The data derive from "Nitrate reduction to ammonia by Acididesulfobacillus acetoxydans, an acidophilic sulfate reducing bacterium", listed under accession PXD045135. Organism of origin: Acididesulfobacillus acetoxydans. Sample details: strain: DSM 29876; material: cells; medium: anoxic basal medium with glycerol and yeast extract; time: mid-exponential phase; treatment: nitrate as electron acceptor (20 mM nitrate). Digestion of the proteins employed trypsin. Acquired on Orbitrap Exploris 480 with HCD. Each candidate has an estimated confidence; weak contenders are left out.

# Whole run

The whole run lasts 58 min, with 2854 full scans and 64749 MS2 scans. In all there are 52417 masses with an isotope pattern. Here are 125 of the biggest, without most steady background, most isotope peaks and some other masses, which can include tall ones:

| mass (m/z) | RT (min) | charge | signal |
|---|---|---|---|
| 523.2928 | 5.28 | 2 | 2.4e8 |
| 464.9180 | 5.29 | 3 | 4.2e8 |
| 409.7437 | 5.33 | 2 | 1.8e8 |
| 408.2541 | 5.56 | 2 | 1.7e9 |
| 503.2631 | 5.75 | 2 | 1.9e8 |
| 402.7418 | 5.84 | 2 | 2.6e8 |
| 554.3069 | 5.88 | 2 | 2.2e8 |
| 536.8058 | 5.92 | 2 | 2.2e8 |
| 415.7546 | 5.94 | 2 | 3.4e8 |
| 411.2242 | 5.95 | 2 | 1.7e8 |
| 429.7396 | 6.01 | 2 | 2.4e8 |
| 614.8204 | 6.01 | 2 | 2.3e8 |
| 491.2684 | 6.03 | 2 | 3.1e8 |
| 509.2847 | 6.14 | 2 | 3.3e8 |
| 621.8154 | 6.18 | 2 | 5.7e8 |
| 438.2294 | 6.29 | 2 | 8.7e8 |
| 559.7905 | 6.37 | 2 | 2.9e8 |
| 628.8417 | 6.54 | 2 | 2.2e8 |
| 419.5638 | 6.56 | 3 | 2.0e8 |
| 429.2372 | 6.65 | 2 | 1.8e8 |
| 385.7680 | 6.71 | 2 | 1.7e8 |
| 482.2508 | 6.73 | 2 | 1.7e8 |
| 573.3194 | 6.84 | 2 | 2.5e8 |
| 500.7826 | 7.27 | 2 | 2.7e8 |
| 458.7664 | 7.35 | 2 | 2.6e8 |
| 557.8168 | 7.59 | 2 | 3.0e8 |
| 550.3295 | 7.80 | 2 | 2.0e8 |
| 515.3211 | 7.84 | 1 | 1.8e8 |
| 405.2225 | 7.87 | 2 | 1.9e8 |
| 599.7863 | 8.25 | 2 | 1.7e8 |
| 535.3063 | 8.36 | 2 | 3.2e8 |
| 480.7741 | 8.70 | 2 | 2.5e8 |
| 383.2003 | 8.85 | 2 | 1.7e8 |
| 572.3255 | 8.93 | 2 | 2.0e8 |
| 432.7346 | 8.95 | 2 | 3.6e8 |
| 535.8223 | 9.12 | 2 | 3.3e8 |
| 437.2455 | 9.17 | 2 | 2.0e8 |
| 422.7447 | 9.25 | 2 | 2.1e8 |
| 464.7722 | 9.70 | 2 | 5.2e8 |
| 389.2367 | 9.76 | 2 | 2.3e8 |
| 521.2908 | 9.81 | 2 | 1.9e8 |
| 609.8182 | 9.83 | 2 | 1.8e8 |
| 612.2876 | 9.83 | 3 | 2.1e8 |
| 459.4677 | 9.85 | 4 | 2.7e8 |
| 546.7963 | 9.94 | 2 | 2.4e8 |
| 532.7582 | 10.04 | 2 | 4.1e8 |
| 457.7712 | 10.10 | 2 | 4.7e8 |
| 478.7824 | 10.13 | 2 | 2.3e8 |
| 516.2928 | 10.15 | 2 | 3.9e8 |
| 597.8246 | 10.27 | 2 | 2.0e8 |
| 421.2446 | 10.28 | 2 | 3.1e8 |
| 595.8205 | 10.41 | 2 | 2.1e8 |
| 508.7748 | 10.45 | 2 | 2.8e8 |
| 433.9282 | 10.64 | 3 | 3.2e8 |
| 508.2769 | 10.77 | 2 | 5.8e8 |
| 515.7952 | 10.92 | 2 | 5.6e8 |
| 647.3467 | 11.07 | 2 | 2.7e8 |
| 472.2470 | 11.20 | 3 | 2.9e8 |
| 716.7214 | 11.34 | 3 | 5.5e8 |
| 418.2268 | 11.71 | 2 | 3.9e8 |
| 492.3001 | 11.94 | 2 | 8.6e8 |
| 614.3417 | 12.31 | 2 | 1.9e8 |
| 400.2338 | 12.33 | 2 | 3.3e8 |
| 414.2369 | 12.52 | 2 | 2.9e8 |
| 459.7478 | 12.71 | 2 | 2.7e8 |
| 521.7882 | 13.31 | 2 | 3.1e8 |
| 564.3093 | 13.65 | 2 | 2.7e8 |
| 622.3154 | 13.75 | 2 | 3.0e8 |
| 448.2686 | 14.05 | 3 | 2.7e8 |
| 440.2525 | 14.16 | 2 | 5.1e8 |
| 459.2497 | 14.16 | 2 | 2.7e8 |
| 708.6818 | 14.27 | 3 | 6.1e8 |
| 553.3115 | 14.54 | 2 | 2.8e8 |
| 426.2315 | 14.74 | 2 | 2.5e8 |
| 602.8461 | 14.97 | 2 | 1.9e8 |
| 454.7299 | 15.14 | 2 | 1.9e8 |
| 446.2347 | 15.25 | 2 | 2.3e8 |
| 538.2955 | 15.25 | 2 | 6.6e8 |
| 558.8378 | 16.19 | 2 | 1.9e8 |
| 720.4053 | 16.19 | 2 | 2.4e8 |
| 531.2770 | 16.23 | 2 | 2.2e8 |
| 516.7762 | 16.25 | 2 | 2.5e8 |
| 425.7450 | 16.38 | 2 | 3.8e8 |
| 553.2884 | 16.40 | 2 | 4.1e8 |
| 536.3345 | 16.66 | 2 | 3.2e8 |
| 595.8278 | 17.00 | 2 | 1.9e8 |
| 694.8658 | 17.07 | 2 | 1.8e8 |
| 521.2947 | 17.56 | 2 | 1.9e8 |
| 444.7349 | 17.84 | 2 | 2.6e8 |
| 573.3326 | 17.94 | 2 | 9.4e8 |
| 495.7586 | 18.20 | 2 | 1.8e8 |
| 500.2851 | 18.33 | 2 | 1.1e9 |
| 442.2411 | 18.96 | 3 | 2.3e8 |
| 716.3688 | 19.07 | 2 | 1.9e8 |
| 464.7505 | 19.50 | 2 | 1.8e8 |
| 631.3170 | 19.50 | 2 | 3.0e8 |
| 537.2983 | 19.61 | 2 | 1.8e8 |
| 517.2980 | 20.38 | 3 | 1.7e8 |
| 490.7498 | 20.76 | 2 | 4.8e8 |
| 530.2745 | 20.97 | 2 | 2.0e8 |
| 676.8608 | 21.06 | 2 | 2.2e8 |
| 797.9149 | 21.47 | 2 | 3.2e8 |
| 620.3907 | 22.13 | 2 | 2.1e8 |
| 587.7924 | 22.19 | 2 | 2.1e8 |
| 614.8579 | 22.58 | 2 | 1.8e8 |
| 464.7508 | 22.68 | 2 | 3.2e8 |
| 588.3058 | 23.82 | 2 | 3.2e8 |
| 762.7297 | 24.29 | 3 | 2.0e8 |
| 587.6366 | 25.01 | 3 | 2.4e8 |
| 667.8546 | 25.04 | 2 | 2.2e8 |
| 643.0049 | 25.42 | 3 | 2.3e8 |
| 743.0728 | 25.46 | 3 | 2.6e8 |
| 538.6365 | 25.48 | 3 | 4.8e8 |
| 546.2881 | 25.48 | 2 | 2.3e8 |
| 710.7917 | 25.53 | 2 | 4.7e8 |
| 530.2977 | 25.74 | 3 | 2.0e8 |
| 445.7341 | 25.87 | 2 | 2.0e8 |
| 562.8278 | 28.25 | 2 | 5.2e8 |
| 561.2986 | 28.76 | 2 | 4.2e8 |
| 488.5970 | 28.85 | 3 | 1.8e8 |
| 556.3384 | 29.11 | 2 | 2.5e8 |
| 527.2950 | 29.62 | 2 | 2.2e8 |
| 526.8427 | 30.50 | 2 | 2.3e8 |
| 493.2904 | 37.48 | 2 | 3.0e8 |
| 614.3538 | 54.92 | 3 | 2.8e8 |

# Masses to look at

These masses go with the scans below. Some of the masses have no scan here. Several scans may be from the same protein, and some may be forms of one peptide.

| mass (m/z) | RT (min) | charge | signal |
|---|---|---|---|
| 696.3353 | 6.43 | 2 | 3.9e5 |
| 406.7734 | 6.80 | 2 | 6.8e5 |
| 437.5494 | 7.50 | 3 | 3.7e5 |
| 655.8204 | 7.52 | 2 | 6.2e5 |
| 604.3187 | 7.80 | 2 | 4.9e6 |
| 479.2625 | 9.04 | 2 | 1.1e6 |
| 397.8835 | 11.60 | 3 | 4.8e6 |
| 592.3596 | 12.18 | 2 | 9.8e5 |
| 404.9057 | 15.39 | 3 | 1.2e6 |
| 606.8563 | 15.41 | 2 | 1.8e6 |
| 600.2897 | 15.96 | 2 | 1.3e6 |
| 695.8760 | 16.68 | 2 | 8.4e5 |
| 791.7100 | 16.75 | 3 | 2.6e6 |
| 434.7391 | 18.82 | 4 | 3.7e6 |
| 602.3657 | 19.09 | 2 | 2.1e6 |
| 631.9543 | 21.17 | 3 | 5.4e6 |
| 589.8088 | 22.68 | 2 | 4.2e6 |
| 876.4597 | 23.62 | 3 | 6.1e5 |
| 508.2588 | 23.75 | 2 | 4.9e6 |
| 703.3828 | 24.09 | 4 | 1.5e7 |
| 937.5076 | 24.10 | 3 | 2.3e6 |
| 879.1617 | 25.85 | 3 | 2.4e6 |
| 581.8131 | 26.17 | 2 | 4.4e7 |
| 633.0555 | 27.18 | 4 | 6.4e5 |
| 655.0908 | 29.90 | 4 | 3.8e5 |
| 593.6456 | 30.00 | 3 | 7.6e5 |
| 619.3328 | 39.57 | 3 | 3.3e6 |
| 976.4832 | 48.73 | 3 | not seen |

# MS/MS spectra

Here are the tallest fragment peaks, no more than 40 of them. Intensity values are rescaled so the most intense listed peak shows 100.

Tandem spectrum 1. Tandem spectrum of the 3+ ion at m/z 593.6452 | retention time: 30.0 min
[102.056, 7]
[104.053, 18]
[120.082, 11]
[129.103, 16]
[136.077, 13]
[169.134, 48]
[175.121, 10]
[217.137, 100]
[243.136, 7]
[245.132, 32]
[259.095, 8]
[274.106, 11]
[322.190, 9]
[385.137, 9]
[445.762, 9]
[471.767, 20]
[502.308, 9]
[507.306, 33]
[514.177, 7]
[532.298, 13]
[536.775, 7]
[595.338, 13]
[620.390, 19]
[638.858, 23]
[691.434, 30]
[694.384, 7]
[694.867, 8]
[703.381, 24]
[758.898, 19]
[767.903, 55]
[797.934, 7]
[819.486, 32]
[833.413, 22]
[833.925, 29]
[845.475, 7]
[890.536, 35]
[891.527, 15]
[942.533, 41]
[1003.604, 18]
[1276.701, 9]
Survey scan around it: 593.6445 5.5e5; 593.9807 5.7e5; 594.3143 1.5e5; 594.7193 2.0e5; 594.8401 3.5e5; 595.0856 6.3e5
Candidate: IMEESGELAQAIGKFR (very high)
Peak identities: y1 = 175.121; y2 = 322.190; y4 = 507.306; y5 = 620.390; y6 = 691.434; y7 = 819.486; y8 = 890.536; y8^2+ = 445.762; y9 = 1003.604; y9^2+ = 502.308; y11^2+ = 595.338; y12 = 1276.701; y12^2+ = 638.858; y13^2+ = 703.381; y14^2+ = 767.903; y15^2+ = 833.413; b2 = 245.132; y13-NH3^2+ = 694.867; y14-H2O^2+ = 758.898; a2 = 217.137; int(EL) = 243.136; int(EE) = 259.095; int(ESG) = 274.106; immonium E = 102.056; immonium M = 104.053; immonium F = 120.082

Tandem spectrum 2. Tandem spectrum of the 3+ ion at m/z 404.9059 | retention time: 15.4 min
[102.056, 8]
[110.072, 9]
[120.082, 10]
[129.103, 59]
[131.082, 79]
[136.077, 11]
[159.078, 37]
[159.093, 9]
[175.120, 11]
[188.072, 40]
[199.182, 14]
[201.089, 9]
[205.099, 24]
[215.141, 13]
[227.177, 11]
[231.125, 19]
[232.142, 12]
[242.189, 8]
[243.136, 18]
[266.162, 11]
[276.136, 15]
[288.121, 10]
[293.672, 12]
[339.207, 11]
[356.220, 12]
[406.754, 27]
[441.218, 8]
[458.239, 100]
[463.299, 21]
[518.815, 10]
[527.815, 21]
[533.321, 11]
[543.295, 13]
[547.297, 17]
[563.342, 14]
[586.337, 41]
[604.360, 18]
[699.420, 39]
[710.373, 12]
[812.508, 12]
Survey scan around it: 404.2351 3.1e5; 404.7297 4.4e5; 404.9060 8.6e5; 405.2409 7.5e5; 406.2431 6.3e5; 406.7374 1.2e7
Candidate: SAELLLKPEGR (very high)
Peak identities: y1 = 175.120; y2 = 232.142; y4 = 458.239; y5 = 586.337; y5^2+ = 293.672; y6 = 699.420; y7 = 812.508; y7^2+ = 406.754; y8^2+ = 463.299; y9^2+ = 527.815; y10^2+ = 563.342; b2 = 159.078; b3 = 288.121; y4-NH3 = 441.218; y9-H2O^2+ = 518.815; a2 = 131.082; int(LL-CO) = 199.182; int(AE) = 201.089; int(EL-CO) = 215.141; int(LL) = 227.177; int(LK) = 242.189; int(EL) = 243.136; int(ELL) = 356.220; immonium E = 102.056

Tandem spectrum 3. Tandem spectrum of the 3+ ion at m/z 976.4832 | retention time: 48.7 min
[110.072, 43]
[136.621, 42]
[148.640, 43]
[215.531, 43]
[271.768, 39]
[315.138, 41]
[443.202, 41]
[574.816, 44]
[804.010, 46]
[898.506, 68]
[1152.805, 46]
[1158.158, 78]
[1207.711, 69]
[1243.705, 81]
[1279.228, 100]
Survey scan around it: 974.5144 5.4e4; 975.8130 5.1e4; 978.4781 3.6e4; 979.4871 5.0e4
Candidate: no reliable match

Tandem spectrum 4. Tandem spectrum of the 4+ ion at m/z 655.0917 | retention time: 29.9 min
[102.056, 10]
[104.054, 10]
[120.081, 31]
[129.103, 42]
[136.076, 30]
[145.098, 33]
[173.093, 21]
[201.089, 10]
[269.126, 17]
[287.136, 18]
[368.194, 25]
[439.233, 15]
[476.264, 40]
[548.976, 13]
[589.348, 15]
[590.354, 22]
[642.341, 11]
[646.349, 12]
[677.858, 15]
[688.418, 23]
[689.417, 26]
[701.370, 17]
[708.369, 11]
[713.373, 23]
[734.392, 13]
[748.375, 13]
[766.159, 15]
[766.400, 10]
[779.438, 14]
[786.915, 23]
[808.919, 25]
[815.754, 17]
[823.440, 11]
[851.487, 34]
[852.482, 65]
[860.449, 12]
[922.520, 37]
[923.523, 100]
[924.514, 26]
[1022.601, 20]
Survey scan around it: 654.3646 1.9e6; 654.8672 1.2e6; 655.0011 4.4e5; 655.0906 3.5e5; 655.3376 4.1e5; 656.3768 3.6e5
Candidate: TAEDIKTEIGSAYMAEKGITYAVR (low)
Peak identities: y7 = 779.438; y12^2+ = 701.370; y15^2+ = 808.919; y20^3+ = 734.392; y22^3+ = 815.754; b2 = 173.093; a2 = 145.098; immonium E = 102.056; immonium M = 104.054; immonium Y = 136.076
Looks chimeric with: AGGTVAYVIPGFR (2+), giving b4 = 287.136; y4 = 476.264; y5 = 589.348; y6 = 688.418; y7 = 851.487; y8 = 922.520

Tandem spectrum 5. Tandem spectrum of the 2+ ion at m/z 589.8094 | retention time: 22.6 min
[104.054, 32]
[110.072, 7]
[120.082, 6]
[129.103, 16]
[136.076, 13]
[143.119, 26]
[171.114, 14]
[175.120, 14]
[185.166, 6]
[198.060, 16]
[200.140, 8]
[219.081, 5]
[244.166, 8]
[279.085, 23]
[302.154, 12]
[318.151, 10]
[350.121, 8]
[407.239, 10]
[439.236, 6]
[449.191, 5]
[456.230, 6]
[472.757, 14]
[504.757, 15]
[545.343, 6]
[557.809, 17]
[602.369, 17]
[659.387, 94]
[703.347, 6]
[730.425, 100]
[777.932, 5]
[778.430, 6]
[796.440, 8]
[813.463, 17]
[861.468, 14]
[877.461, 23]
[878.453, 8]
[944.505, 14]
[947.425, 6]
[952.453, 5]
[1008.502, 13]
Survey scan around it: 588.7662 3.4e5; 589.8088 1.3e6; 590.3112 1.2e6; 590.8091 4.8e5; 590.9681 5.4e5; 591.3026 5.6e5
Candidate: GIMM(+15.99)AGGGSLLR (moderate); alternatively GIM(+15.99)MAGGGSLLR (very low)
Localization is not certain.
Peak identities (best match): y1 = 175.120; y5 = 545.343; y6 = 602.369; y7 = 659.387; y8 = 730.425; y9 = 877.461; y9^2+ = 439.236; y10 = 1008.502; y10^2+ = 504.757; b2 = 171.114; b3 = 302.154; b4 = 449.191; y9-CH4SO = 813.463; y10-CH4SO = 944.505; y10-CH4SO^2+ = 472.757; b5-CH4SO = 456.230; a2 = 143.119; p-CH4SO^2+ = 557.809; int(M(+15.99)A) = 219.081; int(MM(+15.99)) = 279.085; int(MM(+15.99)A) = 350.121; immonium M = 104.054

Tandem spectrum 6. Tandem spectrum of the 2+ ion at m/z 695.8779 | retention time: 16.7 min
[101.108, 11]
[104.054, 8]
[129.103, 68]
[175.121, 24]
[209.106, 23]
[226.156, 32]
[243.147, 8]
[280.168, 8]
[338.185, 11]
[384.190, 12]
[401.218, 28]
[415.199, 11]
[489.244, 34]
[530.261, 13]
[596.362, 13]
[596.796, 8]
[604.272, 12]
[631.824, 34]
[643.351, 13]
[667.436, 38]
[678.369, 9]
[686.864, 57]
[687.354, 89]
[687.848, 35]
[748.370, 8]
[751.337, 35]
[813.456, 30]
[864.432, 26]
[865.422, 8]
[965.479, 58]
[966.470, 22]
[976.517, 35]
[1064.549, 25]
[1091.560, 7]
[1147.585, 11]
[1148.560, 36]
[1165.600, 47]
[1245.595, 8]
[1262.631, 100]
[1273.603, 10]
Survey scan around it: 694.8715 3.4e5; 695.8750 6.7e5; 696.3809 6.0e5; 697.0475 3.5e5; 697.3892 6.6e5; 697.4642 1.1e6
Candidate: KPTVTLFDGQER (very high)
Peak identities: y1 = 175.121; y4 = 489.244; y5 = 604.272; y6 = 751.337; y7 = 864.432; y8 = 965.479; y9 = 1064.549; y10 = 1165.600; y11 = 1262.631; y11^2+ = 631.824; b2 = 226.156; y3-NH3 = 415.199; y10-H2O = 1147.585; y10-NH3 = 1148.560; y11-NH3 = 1245.595; a1 = 101.108; p-H2O^2+ = 686.864; p-NH3^2+ = 687.354
Looks chimeric with: KNGDYGLLEPER (2+), giving b2 = 243.147; y3 = 401.218; y4 = 530.261; b7 = 748.370; y7 = 813.456; y8 = 976.517

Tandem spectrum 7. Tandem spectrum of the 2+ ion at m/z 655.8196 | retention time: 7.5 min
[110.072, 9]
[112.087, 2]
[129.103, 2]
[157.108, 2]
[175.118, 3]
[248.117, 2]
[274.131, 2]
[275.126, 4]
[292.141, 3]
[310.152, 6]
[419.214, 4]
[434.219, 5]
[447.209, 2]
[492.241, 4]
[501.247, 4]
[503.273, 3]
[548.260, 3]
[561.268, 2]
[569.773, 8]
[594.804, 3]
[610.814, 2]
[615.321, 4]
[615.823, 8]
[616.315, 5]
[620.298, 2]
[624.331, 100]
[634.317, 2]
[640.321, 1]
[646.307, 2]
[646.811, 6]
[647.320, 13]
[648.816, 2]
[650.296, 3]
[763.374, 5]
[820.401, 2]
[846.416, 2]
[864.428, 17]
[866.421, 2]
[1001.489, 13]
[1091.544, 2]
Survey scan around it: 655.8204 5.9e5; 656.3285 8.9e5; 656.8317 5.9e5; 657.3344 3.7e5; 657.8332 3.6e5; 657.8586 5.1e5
Candidate: ATHHTITDMAGR (very high)
Peak identities: y1 = 175.118; y4 = 434.219; y6 = 650.296; y7 = 763.374; y8 = 864.428; y9 = 1001.489; y9^2+ = 501.247; y10^2+ = 569.773; y11^2+ = 620.298; b3 = 310.152; b4 = 447.209; b5 = 548.260; y1-H2O = 157.108; y8-H2O = 846.416; y9-H2O^2+ = 492.241; y10-NH3^2+ = 561.268; b3-H2O = 292.141; a4 = 419.214; p-H2O^2+ = 646.811; immonium H = 110.072; immonium R-NH3 = 112.087

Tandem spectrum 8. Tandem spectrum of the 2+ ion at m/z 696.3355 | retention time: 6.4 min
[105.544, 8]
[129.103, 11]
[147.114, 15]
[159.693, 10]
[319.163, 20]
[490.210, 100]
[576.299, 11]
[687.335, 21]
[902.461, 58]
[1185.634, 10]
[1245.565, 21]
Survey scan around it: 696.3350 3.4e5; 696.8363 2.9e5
Candidate: MRSDPQTGSLGDK (high)
Peak identities: y1 = 147.114; y3 = 319.163; y6 = 576.299; y9 = 902.461; b4 = 490.210; b12 = 1245.565; y1-H2O = 129.103; p-H2O^2+ = 687.335

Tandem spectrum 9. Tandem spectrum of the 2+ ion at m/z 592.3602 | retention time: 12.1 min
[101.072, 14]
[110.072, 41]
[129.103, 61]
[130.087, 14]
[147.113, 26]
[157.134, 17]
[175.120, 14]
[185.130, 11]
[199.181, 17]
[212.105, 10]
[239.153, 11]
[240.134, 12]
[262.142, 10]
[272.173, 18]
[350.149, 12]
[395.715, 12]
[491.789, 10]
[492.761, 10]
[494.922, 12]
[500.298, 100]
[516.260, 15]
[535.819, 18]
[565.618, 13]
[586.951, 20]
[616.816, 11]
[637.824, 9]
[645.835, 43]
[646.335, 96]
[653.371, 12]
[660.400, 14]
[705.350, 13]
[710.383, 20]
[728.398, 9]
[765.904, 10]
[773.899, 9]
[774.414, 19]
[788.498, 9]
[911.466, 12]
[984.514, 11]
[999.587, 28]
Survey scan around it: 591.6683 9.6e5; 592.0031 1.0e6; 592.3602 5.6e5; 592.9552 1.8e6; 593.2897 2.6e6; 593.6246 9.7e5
Candidate: LAPNKLVSVDK (very high)
Peak identities: y1 = 147.113; y2 = 262.142; y6 = 660.400; y7 = 788.498; y9 = 999.587; y9^2+ = 500.298; y10^2+ = 535.819; b2 = 185.130; y1-H2O = 129.103; y1-NH3 = 130.087; y9-NH3^2+ = 491.789; a2 = 157.134

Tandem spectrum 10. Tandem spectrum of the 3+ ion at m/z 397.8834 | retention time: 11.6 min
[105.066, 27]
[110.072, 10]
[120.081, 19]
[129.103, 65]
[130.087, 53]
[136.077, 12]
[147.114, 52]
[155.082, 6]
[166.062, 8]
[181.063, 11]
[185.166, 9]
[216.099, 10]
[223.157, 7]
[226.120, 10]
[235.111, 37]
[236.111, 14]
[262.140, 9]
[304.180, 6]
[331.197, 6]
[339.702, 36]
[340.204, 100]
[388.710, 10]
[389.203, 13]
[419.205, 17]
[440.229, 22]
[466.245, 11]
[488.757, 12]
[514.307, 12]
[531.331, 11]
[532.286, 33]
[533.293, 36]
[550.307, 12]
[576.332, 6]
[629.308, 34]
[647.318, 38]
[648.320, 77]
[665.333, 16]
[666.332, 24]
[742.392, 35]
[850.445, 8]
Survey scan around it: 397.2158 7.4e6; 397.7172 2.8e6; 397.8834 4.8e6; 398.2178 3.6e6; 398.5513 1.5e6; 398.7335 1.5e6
Candidate: VLEDSEIMKK (low)
Peak identities: y1 = 147.114; y7 = 850.445; y1-H2O = 129.103; y1-NH3 = 130.087; a2 = 185.166

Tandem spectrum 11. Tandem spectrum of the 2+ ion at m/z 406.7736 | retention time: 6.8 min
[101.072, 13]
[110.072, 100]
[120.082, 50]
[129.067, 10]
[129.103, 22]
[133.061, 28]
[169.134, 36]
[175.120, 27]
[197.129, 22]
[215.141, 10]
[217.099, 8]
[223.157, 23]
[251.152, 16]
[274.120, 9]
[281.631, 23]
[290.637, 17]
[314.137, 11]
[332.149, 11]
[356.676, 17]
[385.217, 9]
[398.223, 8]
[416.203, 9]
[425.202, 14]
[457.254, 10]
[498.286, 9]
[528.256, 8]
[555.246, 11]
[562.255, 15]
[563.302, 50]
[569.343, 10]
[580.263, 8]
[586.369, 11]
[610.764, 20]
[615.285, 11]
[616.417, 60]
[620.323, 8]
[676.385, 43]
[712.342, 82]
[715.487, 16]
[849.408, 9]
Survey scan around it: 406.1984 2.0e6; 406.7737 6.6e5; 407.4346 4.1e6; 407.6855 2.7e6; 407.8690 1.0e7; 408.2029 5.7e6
Candidate: PVTVKLR (high)
Peak identities: y1 = 175.120; y5 = 616.417; y6 = 715.487; b2 = 197.129; a2 = 169.134

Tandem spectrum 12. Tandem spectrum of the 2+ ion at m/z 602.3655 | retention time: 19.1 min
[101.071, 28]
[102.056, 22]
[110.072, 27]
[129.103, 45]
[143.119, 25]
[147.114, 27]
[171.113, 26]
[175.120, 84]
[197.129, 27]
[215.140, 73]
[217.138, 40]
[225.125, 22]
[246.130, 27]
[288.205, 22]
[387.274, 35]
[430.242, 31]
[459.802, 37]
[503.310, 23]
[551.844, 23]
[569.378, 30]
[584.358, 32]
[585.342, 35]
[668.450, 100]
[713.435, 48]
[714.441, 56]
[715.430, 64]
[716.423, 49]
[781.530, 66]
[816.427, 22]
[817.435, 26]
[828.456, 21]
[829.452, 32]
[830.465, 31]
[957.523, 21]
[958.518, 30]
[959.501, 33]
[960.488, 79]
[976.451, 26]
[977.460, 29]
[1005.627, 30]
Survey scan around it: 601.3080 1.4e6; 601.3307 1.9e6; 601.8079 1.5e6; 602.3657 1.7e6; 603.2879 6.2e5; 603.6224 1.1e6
Candidate: TPSHIVAIRPL (very high)
Peak identities: y5 = 569.378; y6 = 668.450; y7 = 781.530; y8^2+ = 459.802; y9 = 1005.627; y9^2+ = 503.310; y10^2+ = 551.844; a2 = 171.113; immonium H = 110.072

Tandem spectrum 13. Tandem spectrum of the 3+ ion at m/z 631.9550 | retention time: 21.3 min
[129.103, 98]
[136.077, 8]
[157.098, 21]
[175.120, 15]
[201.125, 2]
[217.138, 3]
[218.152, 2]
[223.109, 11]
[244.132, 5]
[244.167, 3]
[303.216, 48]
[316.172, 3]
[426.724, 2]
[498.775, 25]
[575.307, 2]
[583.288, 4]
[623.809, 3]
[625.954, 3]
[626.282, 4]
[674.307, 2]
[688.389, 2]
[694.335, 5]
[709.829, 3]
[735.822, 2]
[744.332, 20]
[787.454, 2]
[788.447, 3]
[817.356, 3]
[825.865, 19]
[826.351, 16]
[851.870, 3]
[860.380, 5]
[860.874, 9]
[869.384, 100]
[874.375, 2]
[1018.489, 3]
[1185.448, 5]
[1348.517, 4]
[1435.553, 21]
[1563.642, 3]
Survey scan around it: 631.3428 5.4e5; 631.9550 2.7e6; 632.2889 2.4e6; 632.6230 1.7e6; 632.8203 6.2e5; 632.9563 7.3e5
Candidate: no reliable match

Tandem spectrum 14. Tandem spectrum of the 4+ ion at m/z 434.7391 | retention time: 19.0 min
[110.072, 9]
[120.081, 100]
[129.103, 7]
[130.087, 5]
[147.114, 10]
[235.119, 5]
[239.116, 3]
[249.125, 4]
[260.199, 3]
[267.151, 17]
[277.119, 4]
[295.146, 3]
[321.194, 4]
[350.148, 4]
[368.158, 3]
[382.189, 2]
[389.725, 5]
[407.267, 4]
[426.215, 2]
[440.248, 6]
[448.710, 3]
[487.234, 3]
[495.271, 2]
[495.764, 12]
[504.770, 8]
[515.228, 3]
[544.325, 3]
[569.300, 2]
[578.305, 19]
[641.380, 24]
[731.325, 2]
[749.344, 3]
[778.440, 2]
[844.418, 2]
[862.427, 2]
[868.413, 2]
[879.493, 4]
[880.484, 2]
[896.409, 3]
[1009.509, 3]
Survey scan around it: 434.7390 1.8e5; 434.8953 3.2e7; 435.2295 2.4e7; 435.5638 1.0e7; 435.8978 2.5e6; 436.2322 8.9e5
Candidate: none found
Part of the spectrum fits: FFETHPHFLK (3+), giving y1 = 147.114; y2 = 260.199; b2 = 295.146; y3 = 407.267; y4 = 544.325; y5 = 641.380; y6 = 778.440; b7 = 896.409

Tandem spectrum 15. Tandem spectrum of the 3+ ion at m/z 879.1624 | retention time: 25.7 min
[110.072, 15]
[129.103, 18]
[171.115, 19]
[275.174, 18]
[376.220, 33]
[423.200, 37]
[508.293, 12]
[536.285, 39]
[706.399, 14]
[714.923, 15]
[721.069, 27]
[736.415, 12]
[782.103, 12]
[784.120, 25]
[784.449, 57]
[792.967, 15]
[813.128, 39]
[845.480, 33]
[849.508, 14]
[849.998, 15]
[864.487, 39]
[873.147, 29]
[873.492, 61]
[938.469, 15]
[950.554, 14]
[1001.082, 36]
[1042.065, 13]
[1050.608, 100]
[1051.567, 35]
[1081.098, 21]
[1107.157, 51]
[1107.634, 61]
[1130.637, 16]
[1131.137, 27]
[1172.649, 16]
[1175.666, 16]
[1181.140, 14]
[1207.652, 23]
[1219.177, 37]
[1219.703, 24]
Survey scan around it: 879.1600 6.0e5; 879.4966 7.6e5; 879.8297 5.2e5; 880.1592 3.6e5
Candidate: TPSHIVAIRPLKDGVISDFNVTQK (very high)
Peak identities: y2 = 275.174; y3 = 376.220; y6 = 736.415; y8 = 938.469; y9 = 1051.567; y11 = 1207.652; y18^2+ = 1001.082; y19^2+ = 1050.608; y20^2+ = 1107.157; y21^2+ = 1175.666; y21^3+ = 784.120; y22^2+ = 1219.177; y22^3+ = 813.128; y23^3+ = 845.480; b4 = 423.200; b5 = 536.285; b7 = 706.399; b13^2+ = 714.923; b15^2+ = 792.967; b16^2+ = 849.508; b18^2+ = 950.554; b20^2+ = 1081.098; b21^2+ = 1130.637; b22^2+ = 1181.140; y1-H2O = 129.103; y19-NH3^2+ = 1042.065; b15-NH3^2+ = 784.449; b22-NH3^2+ = 1172.649; a2 = 171.115; a5 = 508.293; p-H2O^3+ = 873.147; p-NH3^3+ = 873.492; immonium H = 110.072; b21^2+ iso1 = 1131.137

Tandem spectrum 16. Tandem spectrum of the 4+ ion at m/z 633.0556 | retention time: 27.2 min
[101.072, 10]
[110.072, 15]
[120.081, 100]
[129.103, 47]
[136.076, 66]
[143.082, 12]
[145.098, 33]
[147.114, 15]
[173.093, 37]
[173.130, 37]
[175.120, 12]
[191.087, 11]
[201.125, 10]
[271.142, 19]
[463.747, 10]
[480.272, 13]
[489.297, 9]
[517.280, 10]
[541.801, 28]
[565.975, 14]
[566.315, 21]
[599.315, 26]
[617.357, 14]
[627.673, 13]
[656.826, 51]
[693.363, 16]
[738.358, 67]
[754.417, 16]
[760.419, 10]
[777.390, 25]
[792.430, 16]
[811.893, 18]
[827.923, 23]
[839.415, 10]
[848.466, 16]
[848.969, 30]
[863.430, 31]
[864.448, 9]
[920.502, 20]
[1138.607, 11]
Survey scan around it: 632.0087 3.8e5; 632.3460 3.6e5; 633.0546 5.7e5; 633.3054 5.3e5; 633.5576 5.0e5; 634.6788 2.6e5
Candidate: VGNVFSSDTFYDDGASLHQWRK (very high)
Peak identities: y1 = 147.114; y3 = 489.297; y4 = 617.357; y5 = 754.417; y9^2+ = 541.801; y10^2+ = 599.315; y11^2+ = 656.826; y12^2+ = 738.358; y13^2+ = 811.893; b3 = 271.142; b5 = 517.280; a2 = 129.103; int(SL-CO) = 173.130; int(SL) = 201.125; immonium Q = 101.072; immonium H = 110.072; immonium F = 120.081; immonium Y = 136.076

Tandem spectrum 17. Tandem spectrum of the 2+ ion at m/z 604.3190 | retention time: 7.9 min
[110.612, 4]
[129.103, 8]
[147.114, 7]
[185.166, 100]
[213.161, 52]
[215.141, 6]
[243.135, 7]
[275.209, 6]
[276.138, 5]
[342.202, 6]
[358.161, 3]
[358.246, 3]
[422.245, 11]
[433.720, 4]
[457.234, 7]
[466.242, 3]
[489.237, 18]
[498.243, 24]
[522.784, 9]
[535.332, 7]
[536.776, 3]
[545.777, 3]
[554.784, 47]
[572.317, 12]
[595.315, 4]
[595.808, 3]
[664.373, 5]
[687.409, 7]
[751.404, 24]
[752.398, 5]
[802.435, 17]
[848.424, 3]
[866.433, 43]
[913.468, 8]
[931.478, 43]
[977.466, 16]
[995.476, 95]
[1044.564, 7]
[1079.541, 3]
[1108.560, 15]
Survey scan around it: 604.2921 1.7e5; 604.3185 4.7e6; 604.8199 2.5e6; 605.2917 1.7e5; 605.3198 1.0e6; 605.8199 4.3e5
Candidate: VLEDSEIM(+15.99)KK (very high)
Peak identities: y1 = 147.114; y2 = 275.209; y3 = 422.245; y4 = 535.332; y5 = 664.373; y6 = 751.404; y7 = 866.433; y7^2+ = 433.720; y8 = 995.476; y8^2+ = 498.243; y9 = 1108.560; y9^2+ = 554.784; b2 = 213.161; b3 = 342.202; b4 = 457.234; y1-H2O = 129.103; y3-CH4SO = 358.246; y6-CH4SO = 687.409; y7-CH4SO = 802.435; y7-H2O = 848.424; y8-CH4SO = 931.478; y8-H2O = 977.466; y8-CH4SO^2+ = 466.242; y8-H2O^2+ = 489.237; y9-CH4SO = 1044.564; y9-CH4SO^2+ = 522.784; y9-H2O^2+ = 545.777; a2 = 185.166; p-CH4SO^2+ = 572.317; p-H2O^2+ = 595.315; p-NH3^2+ = 595.808; int(LE-CO) = 215.141; int(LE) = 243.135; int(M(+15.99)K) = 276.138; int(LED) = 358.161

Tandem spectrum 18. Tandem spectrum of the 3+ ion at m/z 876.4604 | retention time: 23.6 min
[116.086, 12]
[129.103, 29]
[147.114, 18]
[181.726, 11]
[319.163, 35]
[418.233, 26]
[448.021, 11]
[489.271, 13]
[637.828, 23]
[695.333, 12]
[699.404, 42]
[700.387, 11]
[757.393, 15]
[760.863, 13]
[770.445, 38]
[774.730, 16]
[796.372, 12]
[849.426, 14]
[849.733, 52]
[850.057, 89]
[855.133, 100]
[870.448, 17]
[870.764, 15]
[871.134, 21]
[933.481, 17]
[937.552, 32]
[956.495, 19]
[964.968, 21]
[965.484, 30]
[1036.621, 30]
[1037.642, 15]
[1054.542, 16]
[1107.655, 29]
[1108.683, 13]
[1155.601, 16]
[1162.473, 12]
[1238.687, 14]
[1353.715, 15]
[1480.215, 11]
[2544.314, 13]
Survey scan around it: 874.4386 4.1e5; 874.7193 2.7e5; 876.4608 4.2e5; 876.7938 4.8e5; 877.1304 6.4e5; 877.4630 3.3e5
Candidate: GIVVREPSVVAMDM(+15.99)DNKAPLAVGDK (high)
Peak identities: y1 = 147.114; y3 = 319.163; y4 = 418.233; y5 = 489.271; y7 = 699.404; y8 = 770.445; y12^2+ = 637.828; y13^2+ = 695.333; y14^2+ = 760.863; y15^2+ = 796.372; b9 = 937.552; b10 = 1036.621; b11 = 1107.655; b12 = 1238.687; b13 = 1353.715; y1-H2O = 129.103; p-CH4SO^3+ = 855.133; p-H2O^3+ = 870.448

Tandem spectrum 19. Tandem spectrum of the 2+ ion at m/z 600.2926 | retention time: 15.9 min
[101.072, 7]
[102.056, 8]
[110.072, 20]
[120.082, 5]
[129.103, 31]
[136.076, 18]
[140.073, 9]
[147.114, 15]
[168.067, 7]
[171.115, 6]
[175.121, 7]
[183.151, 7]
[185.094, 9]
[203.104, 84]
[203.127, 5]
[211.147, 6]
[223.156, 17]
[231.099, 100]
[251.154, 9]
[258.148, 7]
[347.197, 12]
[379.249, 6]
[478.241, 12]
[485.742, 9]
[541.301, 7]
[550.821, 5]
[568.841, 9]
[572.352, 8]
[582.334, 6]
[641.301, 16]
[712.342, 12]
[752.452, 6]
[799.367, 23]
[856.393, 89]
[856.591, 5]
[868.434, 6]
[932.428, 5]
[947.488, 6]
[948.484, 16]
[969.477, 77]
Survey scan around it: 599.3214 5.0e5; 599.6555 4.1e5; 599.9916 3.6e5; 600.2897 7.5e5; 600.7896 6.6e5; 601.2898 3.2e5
Candidate: TEIGSAYMAEK (high)
Peak identities: y1 = 147.114; y3 = 347.197; y4 = 478.241; y5 = 641.301; y6 = 712.342; y7 = 799.367; y8 = 856.393; y9 = 969.477; b2 = 231.099; y1-H2O = 129.103; y2-H2O = 258.148; a2 = 203.104; int(IG) = 171.115; immonium E = 102.056; immonium Y = 136.076

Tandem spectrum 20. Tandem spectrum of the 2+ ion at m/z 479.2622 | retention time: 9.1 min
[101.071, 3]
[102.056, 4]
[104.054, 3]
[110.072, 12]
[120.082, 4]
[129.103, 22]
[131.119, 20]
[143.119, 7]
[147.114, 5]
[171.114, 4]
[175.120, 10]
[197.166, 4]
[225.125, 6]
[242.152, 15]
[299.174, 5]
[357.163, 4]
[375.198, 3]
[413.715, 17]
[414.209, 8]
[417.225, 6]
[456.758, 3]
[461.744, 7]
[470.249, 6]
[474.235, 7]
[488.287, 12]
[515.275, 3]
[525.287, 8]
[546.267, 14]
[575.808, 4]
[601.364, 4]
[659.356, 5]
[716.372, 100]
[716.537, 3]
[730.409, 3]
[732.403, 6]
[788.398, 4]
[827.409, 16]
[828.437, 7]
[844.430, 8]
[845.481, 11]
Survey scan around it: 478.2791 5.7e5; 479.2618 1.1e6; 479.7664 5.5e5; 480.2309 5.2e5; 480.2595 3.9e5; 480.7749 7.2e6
Candidate: LQGLEQNR (very high)
Peak identities: y1 = 175.120; y3 = 417.225; y4 = 546.267; y5 = 659.356; y6 = 716.372; y7 = 844.430; b2 = 242.152; b3 = 299.174; y7-NH3 = 827.409; y7-H2O^2+ = 413.715; y7-NH3^2+ = 414.209; b2-NH3 = 225.125; int(GL-CO) = 143.119; int(GL) = 171.114; immonium Q = 101.071; immonium E = 102.056

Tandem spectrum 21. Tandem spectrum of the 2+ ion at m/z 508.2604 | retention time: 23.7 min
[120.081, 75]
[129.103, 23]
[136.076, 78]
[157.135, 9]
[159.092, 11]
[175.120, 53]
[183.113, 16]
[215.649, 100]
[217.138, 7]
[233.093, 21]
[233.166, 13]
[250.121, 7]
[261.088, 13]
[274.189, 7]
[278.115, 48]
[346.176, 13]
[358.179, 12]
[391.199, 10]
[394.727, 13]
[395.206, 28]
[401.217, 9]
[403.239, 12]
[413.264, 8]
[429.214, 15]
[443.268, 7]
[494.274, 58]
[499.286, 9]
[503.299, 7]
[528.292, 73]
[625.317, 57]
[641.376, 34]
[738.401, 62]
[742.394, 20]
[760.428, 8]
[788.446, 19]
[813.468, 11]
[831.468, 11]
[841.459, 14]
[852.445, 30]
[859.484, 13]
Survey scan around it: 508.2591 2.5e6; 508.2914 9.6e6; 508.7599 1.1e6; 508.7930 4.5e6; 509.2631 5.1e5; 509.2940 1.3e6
Candidate: YNLMVGYR (very high)
Peak identities: y1 = 175.120; y3 = 395.206; y4 = 494.274; y5 = 625.317; y6 = 738.401; y7 = 852.445; b2 = 278.115; b3 = 391.199; b2-NH3 = 261.088; a2 = 250.121; immonium Y = 136.076

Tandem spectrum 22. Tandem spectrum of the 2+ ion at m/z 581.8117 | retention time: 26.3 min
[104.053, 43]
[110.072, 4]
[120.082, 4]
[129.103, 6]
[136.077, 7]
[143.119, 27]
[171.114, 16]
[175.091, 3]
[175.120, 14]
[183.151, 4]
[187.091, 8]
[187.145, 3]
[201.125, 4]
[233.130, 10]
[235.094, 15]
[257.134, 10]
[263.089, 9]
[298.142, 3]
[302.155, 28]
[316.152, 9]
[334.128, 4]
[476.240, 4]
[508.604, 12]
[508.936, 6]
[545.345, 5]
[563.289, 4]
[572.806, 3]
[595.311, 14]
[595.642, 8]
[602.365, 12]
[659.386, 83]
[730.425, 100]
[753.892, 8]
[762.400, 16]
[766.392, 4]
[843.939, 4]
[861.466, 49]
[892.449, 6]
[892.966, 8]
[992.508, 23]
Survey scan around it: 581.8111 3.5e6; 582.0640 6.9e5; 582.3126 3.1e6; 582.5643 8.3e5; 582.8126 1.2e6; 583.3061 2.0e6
Candidate: GIMMAGGGSLLR (very high)
Peak identities: y1 = 175.120; y5 = 545.345; y6 = 602.365; y7 = 659.386; y8 = 730.425; y9 = 861.466; y10 = 992.508; b2 = 171.114; b3 = 302.155; a2 = 143.119; p-H2O^2+ = 572.806; int(SL) = 201.125; int(MM-CO) = 235.094; int(MM) = 263.089; int(MMA) = 334.128; immonium M = 104.053

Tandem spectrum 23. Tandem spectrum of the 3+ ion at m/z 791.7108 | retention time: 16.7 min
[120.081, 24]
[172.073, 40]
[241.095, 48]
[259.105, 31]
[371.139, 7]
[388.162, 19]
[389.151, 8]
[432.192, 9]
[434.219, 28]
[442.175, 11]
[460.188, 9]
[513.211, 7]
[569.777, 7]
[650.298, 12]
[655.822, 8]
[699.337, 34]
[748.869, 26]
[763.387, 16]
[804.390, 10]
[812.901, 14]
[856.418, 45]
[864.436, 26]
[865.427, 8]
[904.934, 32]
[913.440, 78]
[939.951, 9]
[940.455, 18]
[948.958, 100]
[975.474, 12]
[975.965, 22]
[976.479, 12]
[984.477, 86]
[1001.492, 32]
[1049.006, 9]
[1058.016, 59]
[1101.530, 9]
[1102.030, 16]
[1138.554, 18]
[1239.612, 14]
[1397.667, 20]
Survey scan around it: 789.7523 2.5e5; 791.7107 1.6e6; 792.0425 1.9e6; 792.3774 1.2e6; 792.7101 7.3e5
Relative to scan 7, the neutral mass is about 1062.49 Da heavier. Shared peaks include scan 7's y4, y6, y7, y8, y9 and y10^2+.
Candidate: NGSFAANSQVSATHHTITDMAGR (very high)
Peak identities: y4 = 434.219; y6 = 650.298; y7 = 763.387; y8 = 864.436; y9 = 1001.492; y10 = 1138.554; y10^2+ = 569.777; y12^2+ = 655.822; y13 = 1397.667; y13^2+ = 699.337; y14^2+ = 748.869; y15^2+ = 812.901; y16^2+ = 856.418; y17^2+ = 913.440; y18^2+ = 948.958; y19^2+ = 984.477; y20^2+ = 1058.016; y21^2+ = 1101.530; b2 = 172.073; b3 = 259.105; y15-NH3^2+ = 804.390; y17-NH3^2+ = 904.934; y18-H2O^2+ = 939.951; y18-NH3^2+ = 940.455; y19-H2O^2+ = 975.474; y19-NH3^2+ = 975.965; y20-H2O^2+ = 1049.006; b3-H2O = 241.095; b4-H2O = 388.162; b4-NH3 = 389.151; b5-NH3 = 460.188; immonium F = 120.081; y21^2+ iso1 = 1102.030

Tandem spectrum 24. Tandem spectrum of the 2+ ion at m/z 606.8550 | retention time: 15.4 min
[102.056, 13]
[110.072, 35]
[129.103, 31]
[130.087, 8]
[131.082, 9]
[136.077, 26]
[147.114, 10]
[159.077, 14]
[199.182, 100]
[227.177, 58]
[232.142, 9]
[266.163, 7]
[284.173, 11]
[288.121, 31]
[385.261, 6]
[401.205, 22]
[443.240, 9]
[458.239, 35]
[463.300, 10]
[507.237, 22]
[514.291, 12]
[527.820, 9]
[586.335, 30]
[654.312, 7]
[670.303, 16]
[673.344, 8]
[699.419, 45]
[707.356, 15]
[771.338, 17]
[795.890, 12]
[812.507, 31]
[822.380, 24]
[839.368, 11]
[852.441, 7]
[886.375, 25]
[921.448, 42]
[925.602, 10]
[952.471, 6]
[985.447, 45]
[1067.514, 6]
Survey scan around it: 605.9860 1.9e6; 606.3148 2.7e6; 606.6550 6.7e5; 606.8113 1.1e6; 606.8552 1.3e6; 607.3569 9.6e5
The same neutral mass as scan 2, at another charge and at about the same time. The peaks in common include that scan's b3, y2, y4, y5, y6, y7, y8^2+ and y9^2+.
Candidate: SAELLLKPEGR (very high)
Peak identities: y2 = 232.142; y4 = 458.239; y5 = 586.335; y6 = 699.419; y7 = 812.507; y8^2+ = 463.300; y9^2+ = 527.820; b2 = 159.077; b3 = 288.121; b4 = 401.205; b5 = 514.291; a2 = 131.082; immonium E = 102.056

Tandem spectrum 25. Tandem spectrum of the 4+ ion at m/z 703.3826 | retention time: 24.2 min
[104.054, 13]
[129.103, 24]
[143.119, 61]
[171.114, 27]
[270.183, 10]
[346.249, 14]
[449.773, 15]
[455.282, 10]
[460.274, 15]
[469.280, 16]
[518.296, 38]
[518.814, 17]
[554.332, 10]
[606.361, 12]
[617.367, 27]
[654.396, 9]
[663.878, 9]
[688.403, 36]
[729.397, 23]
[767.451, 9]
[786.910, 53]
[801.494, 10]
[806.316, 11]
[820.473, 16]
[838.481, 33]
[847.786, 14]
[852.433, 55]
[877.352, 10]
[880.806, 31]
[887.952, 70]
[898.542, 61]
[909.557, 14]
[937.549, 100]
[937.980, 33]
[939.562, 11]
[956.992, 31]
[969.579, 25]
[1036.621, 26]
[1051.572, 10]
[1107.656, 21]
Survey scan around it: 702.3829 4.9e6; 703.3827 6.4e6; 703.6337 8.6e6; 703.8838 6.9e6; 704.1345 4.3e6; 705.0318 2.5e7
Compared with scan 18, this peptide measures about 183.14 Da heavier. Shared peaks include that scan's b9, b10 and b11. Moved by the same mass, divided by the ion's charge: scan 18's y12^2+ to 729.397 (y14^2+ here), y13^2+ to 786.910 (y15^2+ here), y14^2+ to 852.433 (y16^2+ here), y15^2+ to 887.952 (y17^2+ here).
Candidate: GIVVREPSVVAMDMDNKAPLAVGDKAK (very high)
Peak identities: y3 = 346.249; y5 = 518.296; y6 = 617.367; y7 = 688.403; y8 = 801.494; y9 = 898.542; y9^2+ = 449.773; y10 = 969.579; y12^2+ = 606.361; y13^2+ = 663.878; y14^2+ = 729.397; y15^2+ = 786.910; y16^2+ = 852.433; y17^2+ = 887.952; y24^3+ = 847.786; y25^3+ = 880.806; b2 = 171.114; b3 = 270.183; b6 = 654.396; b8 = 838.481; b9 = 937.549; b9^2+ = 469.280; b10 = 1036.621; b10^2+ = 518.814; b11 = 1107.656; b11^2+ = 554.332; b18^2+ = 956.992; y1-H2O = 129.103; b8-H2O = 820.473; b9-H2O^2+ = 460.274; a2 = 143.119; a9 = 909.557; immonium M = 104.054

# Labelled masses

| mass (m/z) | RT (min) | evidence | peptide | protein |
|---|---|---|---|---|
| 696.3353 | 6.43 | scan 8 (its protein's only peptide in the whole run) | MRSDPQTGSLGDK | Major facilitator super MFS 1 (A0A8S0XXB1) (rests on one peptide) |
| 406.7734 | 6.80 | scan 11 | PVTVKLR | tRNA-dihydrouridine synthase (A0A8S0Y1T3) |
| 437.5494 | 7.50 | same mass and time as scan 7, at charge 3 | ATHHTITDMAGR | ABC transporter periplasmic binding domain protein (A0A8S0VYQ6) |
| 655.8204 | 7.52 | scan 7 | ATHHTITDMAGR | ABC transporter periplasmic binding domain protein (A0A8S0VYQ6) |
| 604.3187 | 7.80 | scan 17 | VLEDSEIM(+15.99)KK | mreB |
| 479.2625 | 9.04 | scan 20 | LQGLEQNR | Probable RNA and SrmB- binding site of polymerase A (A0A8S0Y3P8) |
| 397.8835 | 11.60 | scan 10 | VLEDSEIMKK (uncertain) | mreB, if the peptide is right |
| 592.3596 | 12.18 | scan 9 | LAPNKLVSVDK | ABC transporter periplasmic binding domain protein (A0A8S0VYQ6) |
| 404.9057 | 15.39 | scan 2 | SAELLLKPEGR | lysA |
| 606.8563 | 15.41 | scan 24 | SAELLLKPEGR | lysA |
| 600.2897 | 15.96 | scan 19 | TEIGSAYMAEK | mreB |
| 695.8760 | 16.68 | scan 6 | KPTVTLFDGQER | Probable RNA and SrmB- binding site of polymerase A (A0A8S0Y3P8) |
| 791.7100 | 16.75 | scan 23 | NGSFAANSQVSATHHTITDMAGR | ABC transporter periplasmic binding domain protein (A0A8S0VYQ6) |
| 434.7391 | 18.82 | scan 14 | no label | - |
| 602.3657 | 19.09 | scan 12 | TPSHIVAIRPL | mreB |
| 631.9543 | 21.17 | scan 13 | no label | - |
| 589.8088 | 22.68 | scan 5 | GIMM(+15.99)AGGGSLLR (site uncertain) | mreB |
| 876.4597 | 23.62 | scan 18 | GIVVREPSVVAMDM(+15.99)DNKAPLAVGDK | mreB |
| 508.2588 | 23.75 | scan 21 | YNLMVGYR | mreB |
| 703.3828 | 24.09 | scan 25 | GIVVREPSVVAMDMDNKAPLAVGDKAK | mreB |
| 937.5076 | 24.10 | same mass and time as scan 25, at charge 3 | GIVVREPSVVAMDMDNKAPLAVGDKAK | mreB |
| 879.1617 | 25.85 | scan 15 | TPSHIVAIRPLKDGVISDFNVTQK | mreB |
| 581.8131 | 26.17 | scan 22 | GIMMAGGGSLLR | mreB |
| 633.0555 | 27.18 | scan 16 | VGNVFSSDTFYDDGASLHQWRK | deoD |
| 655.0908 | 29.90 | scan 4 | TAEDIKTEIGSAYMAEKGITYAVR (uncertain) | mreB, if the peptide is right |
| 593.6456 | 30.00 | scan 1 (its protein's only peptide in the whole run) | IMEESGELAQAIGKFR | NTP pyrophosphohydrolase MazG, putative catalytic core (A0A8S0X6B9) (rests on one peptide) |
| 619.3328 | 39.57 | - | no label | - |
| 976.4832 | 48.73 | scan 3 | no label | - |

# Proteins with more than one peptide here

- Scans 5, 12, 15, 17, 18, 19, 21, 22 and 25: 8 peptides of Cell shape-determining protein MreB (mreB, A0A8S0W1K4). These scans cover residues 24-50, 56-79, 196-203, 210-220, 280-291 and 322-331 of its 338 residues. Scans 4 and 10 may belong here too.
- Scans 6 and 20: 2 peptides of Probable RNA and SrmB- binding site of polymerase A (DEACI_1963, A0A8S0Y3P8). These scans cover residues 68-79 and 217-224 of its 524 residues.
- Scans 7, 9 and 23: 3 peptides of ABC transporter periplasmic binding domain protein (DEACI_4106, A0A8S0VYQ6). These scans cover residues 28-50 and 75-85 of its 356 residues.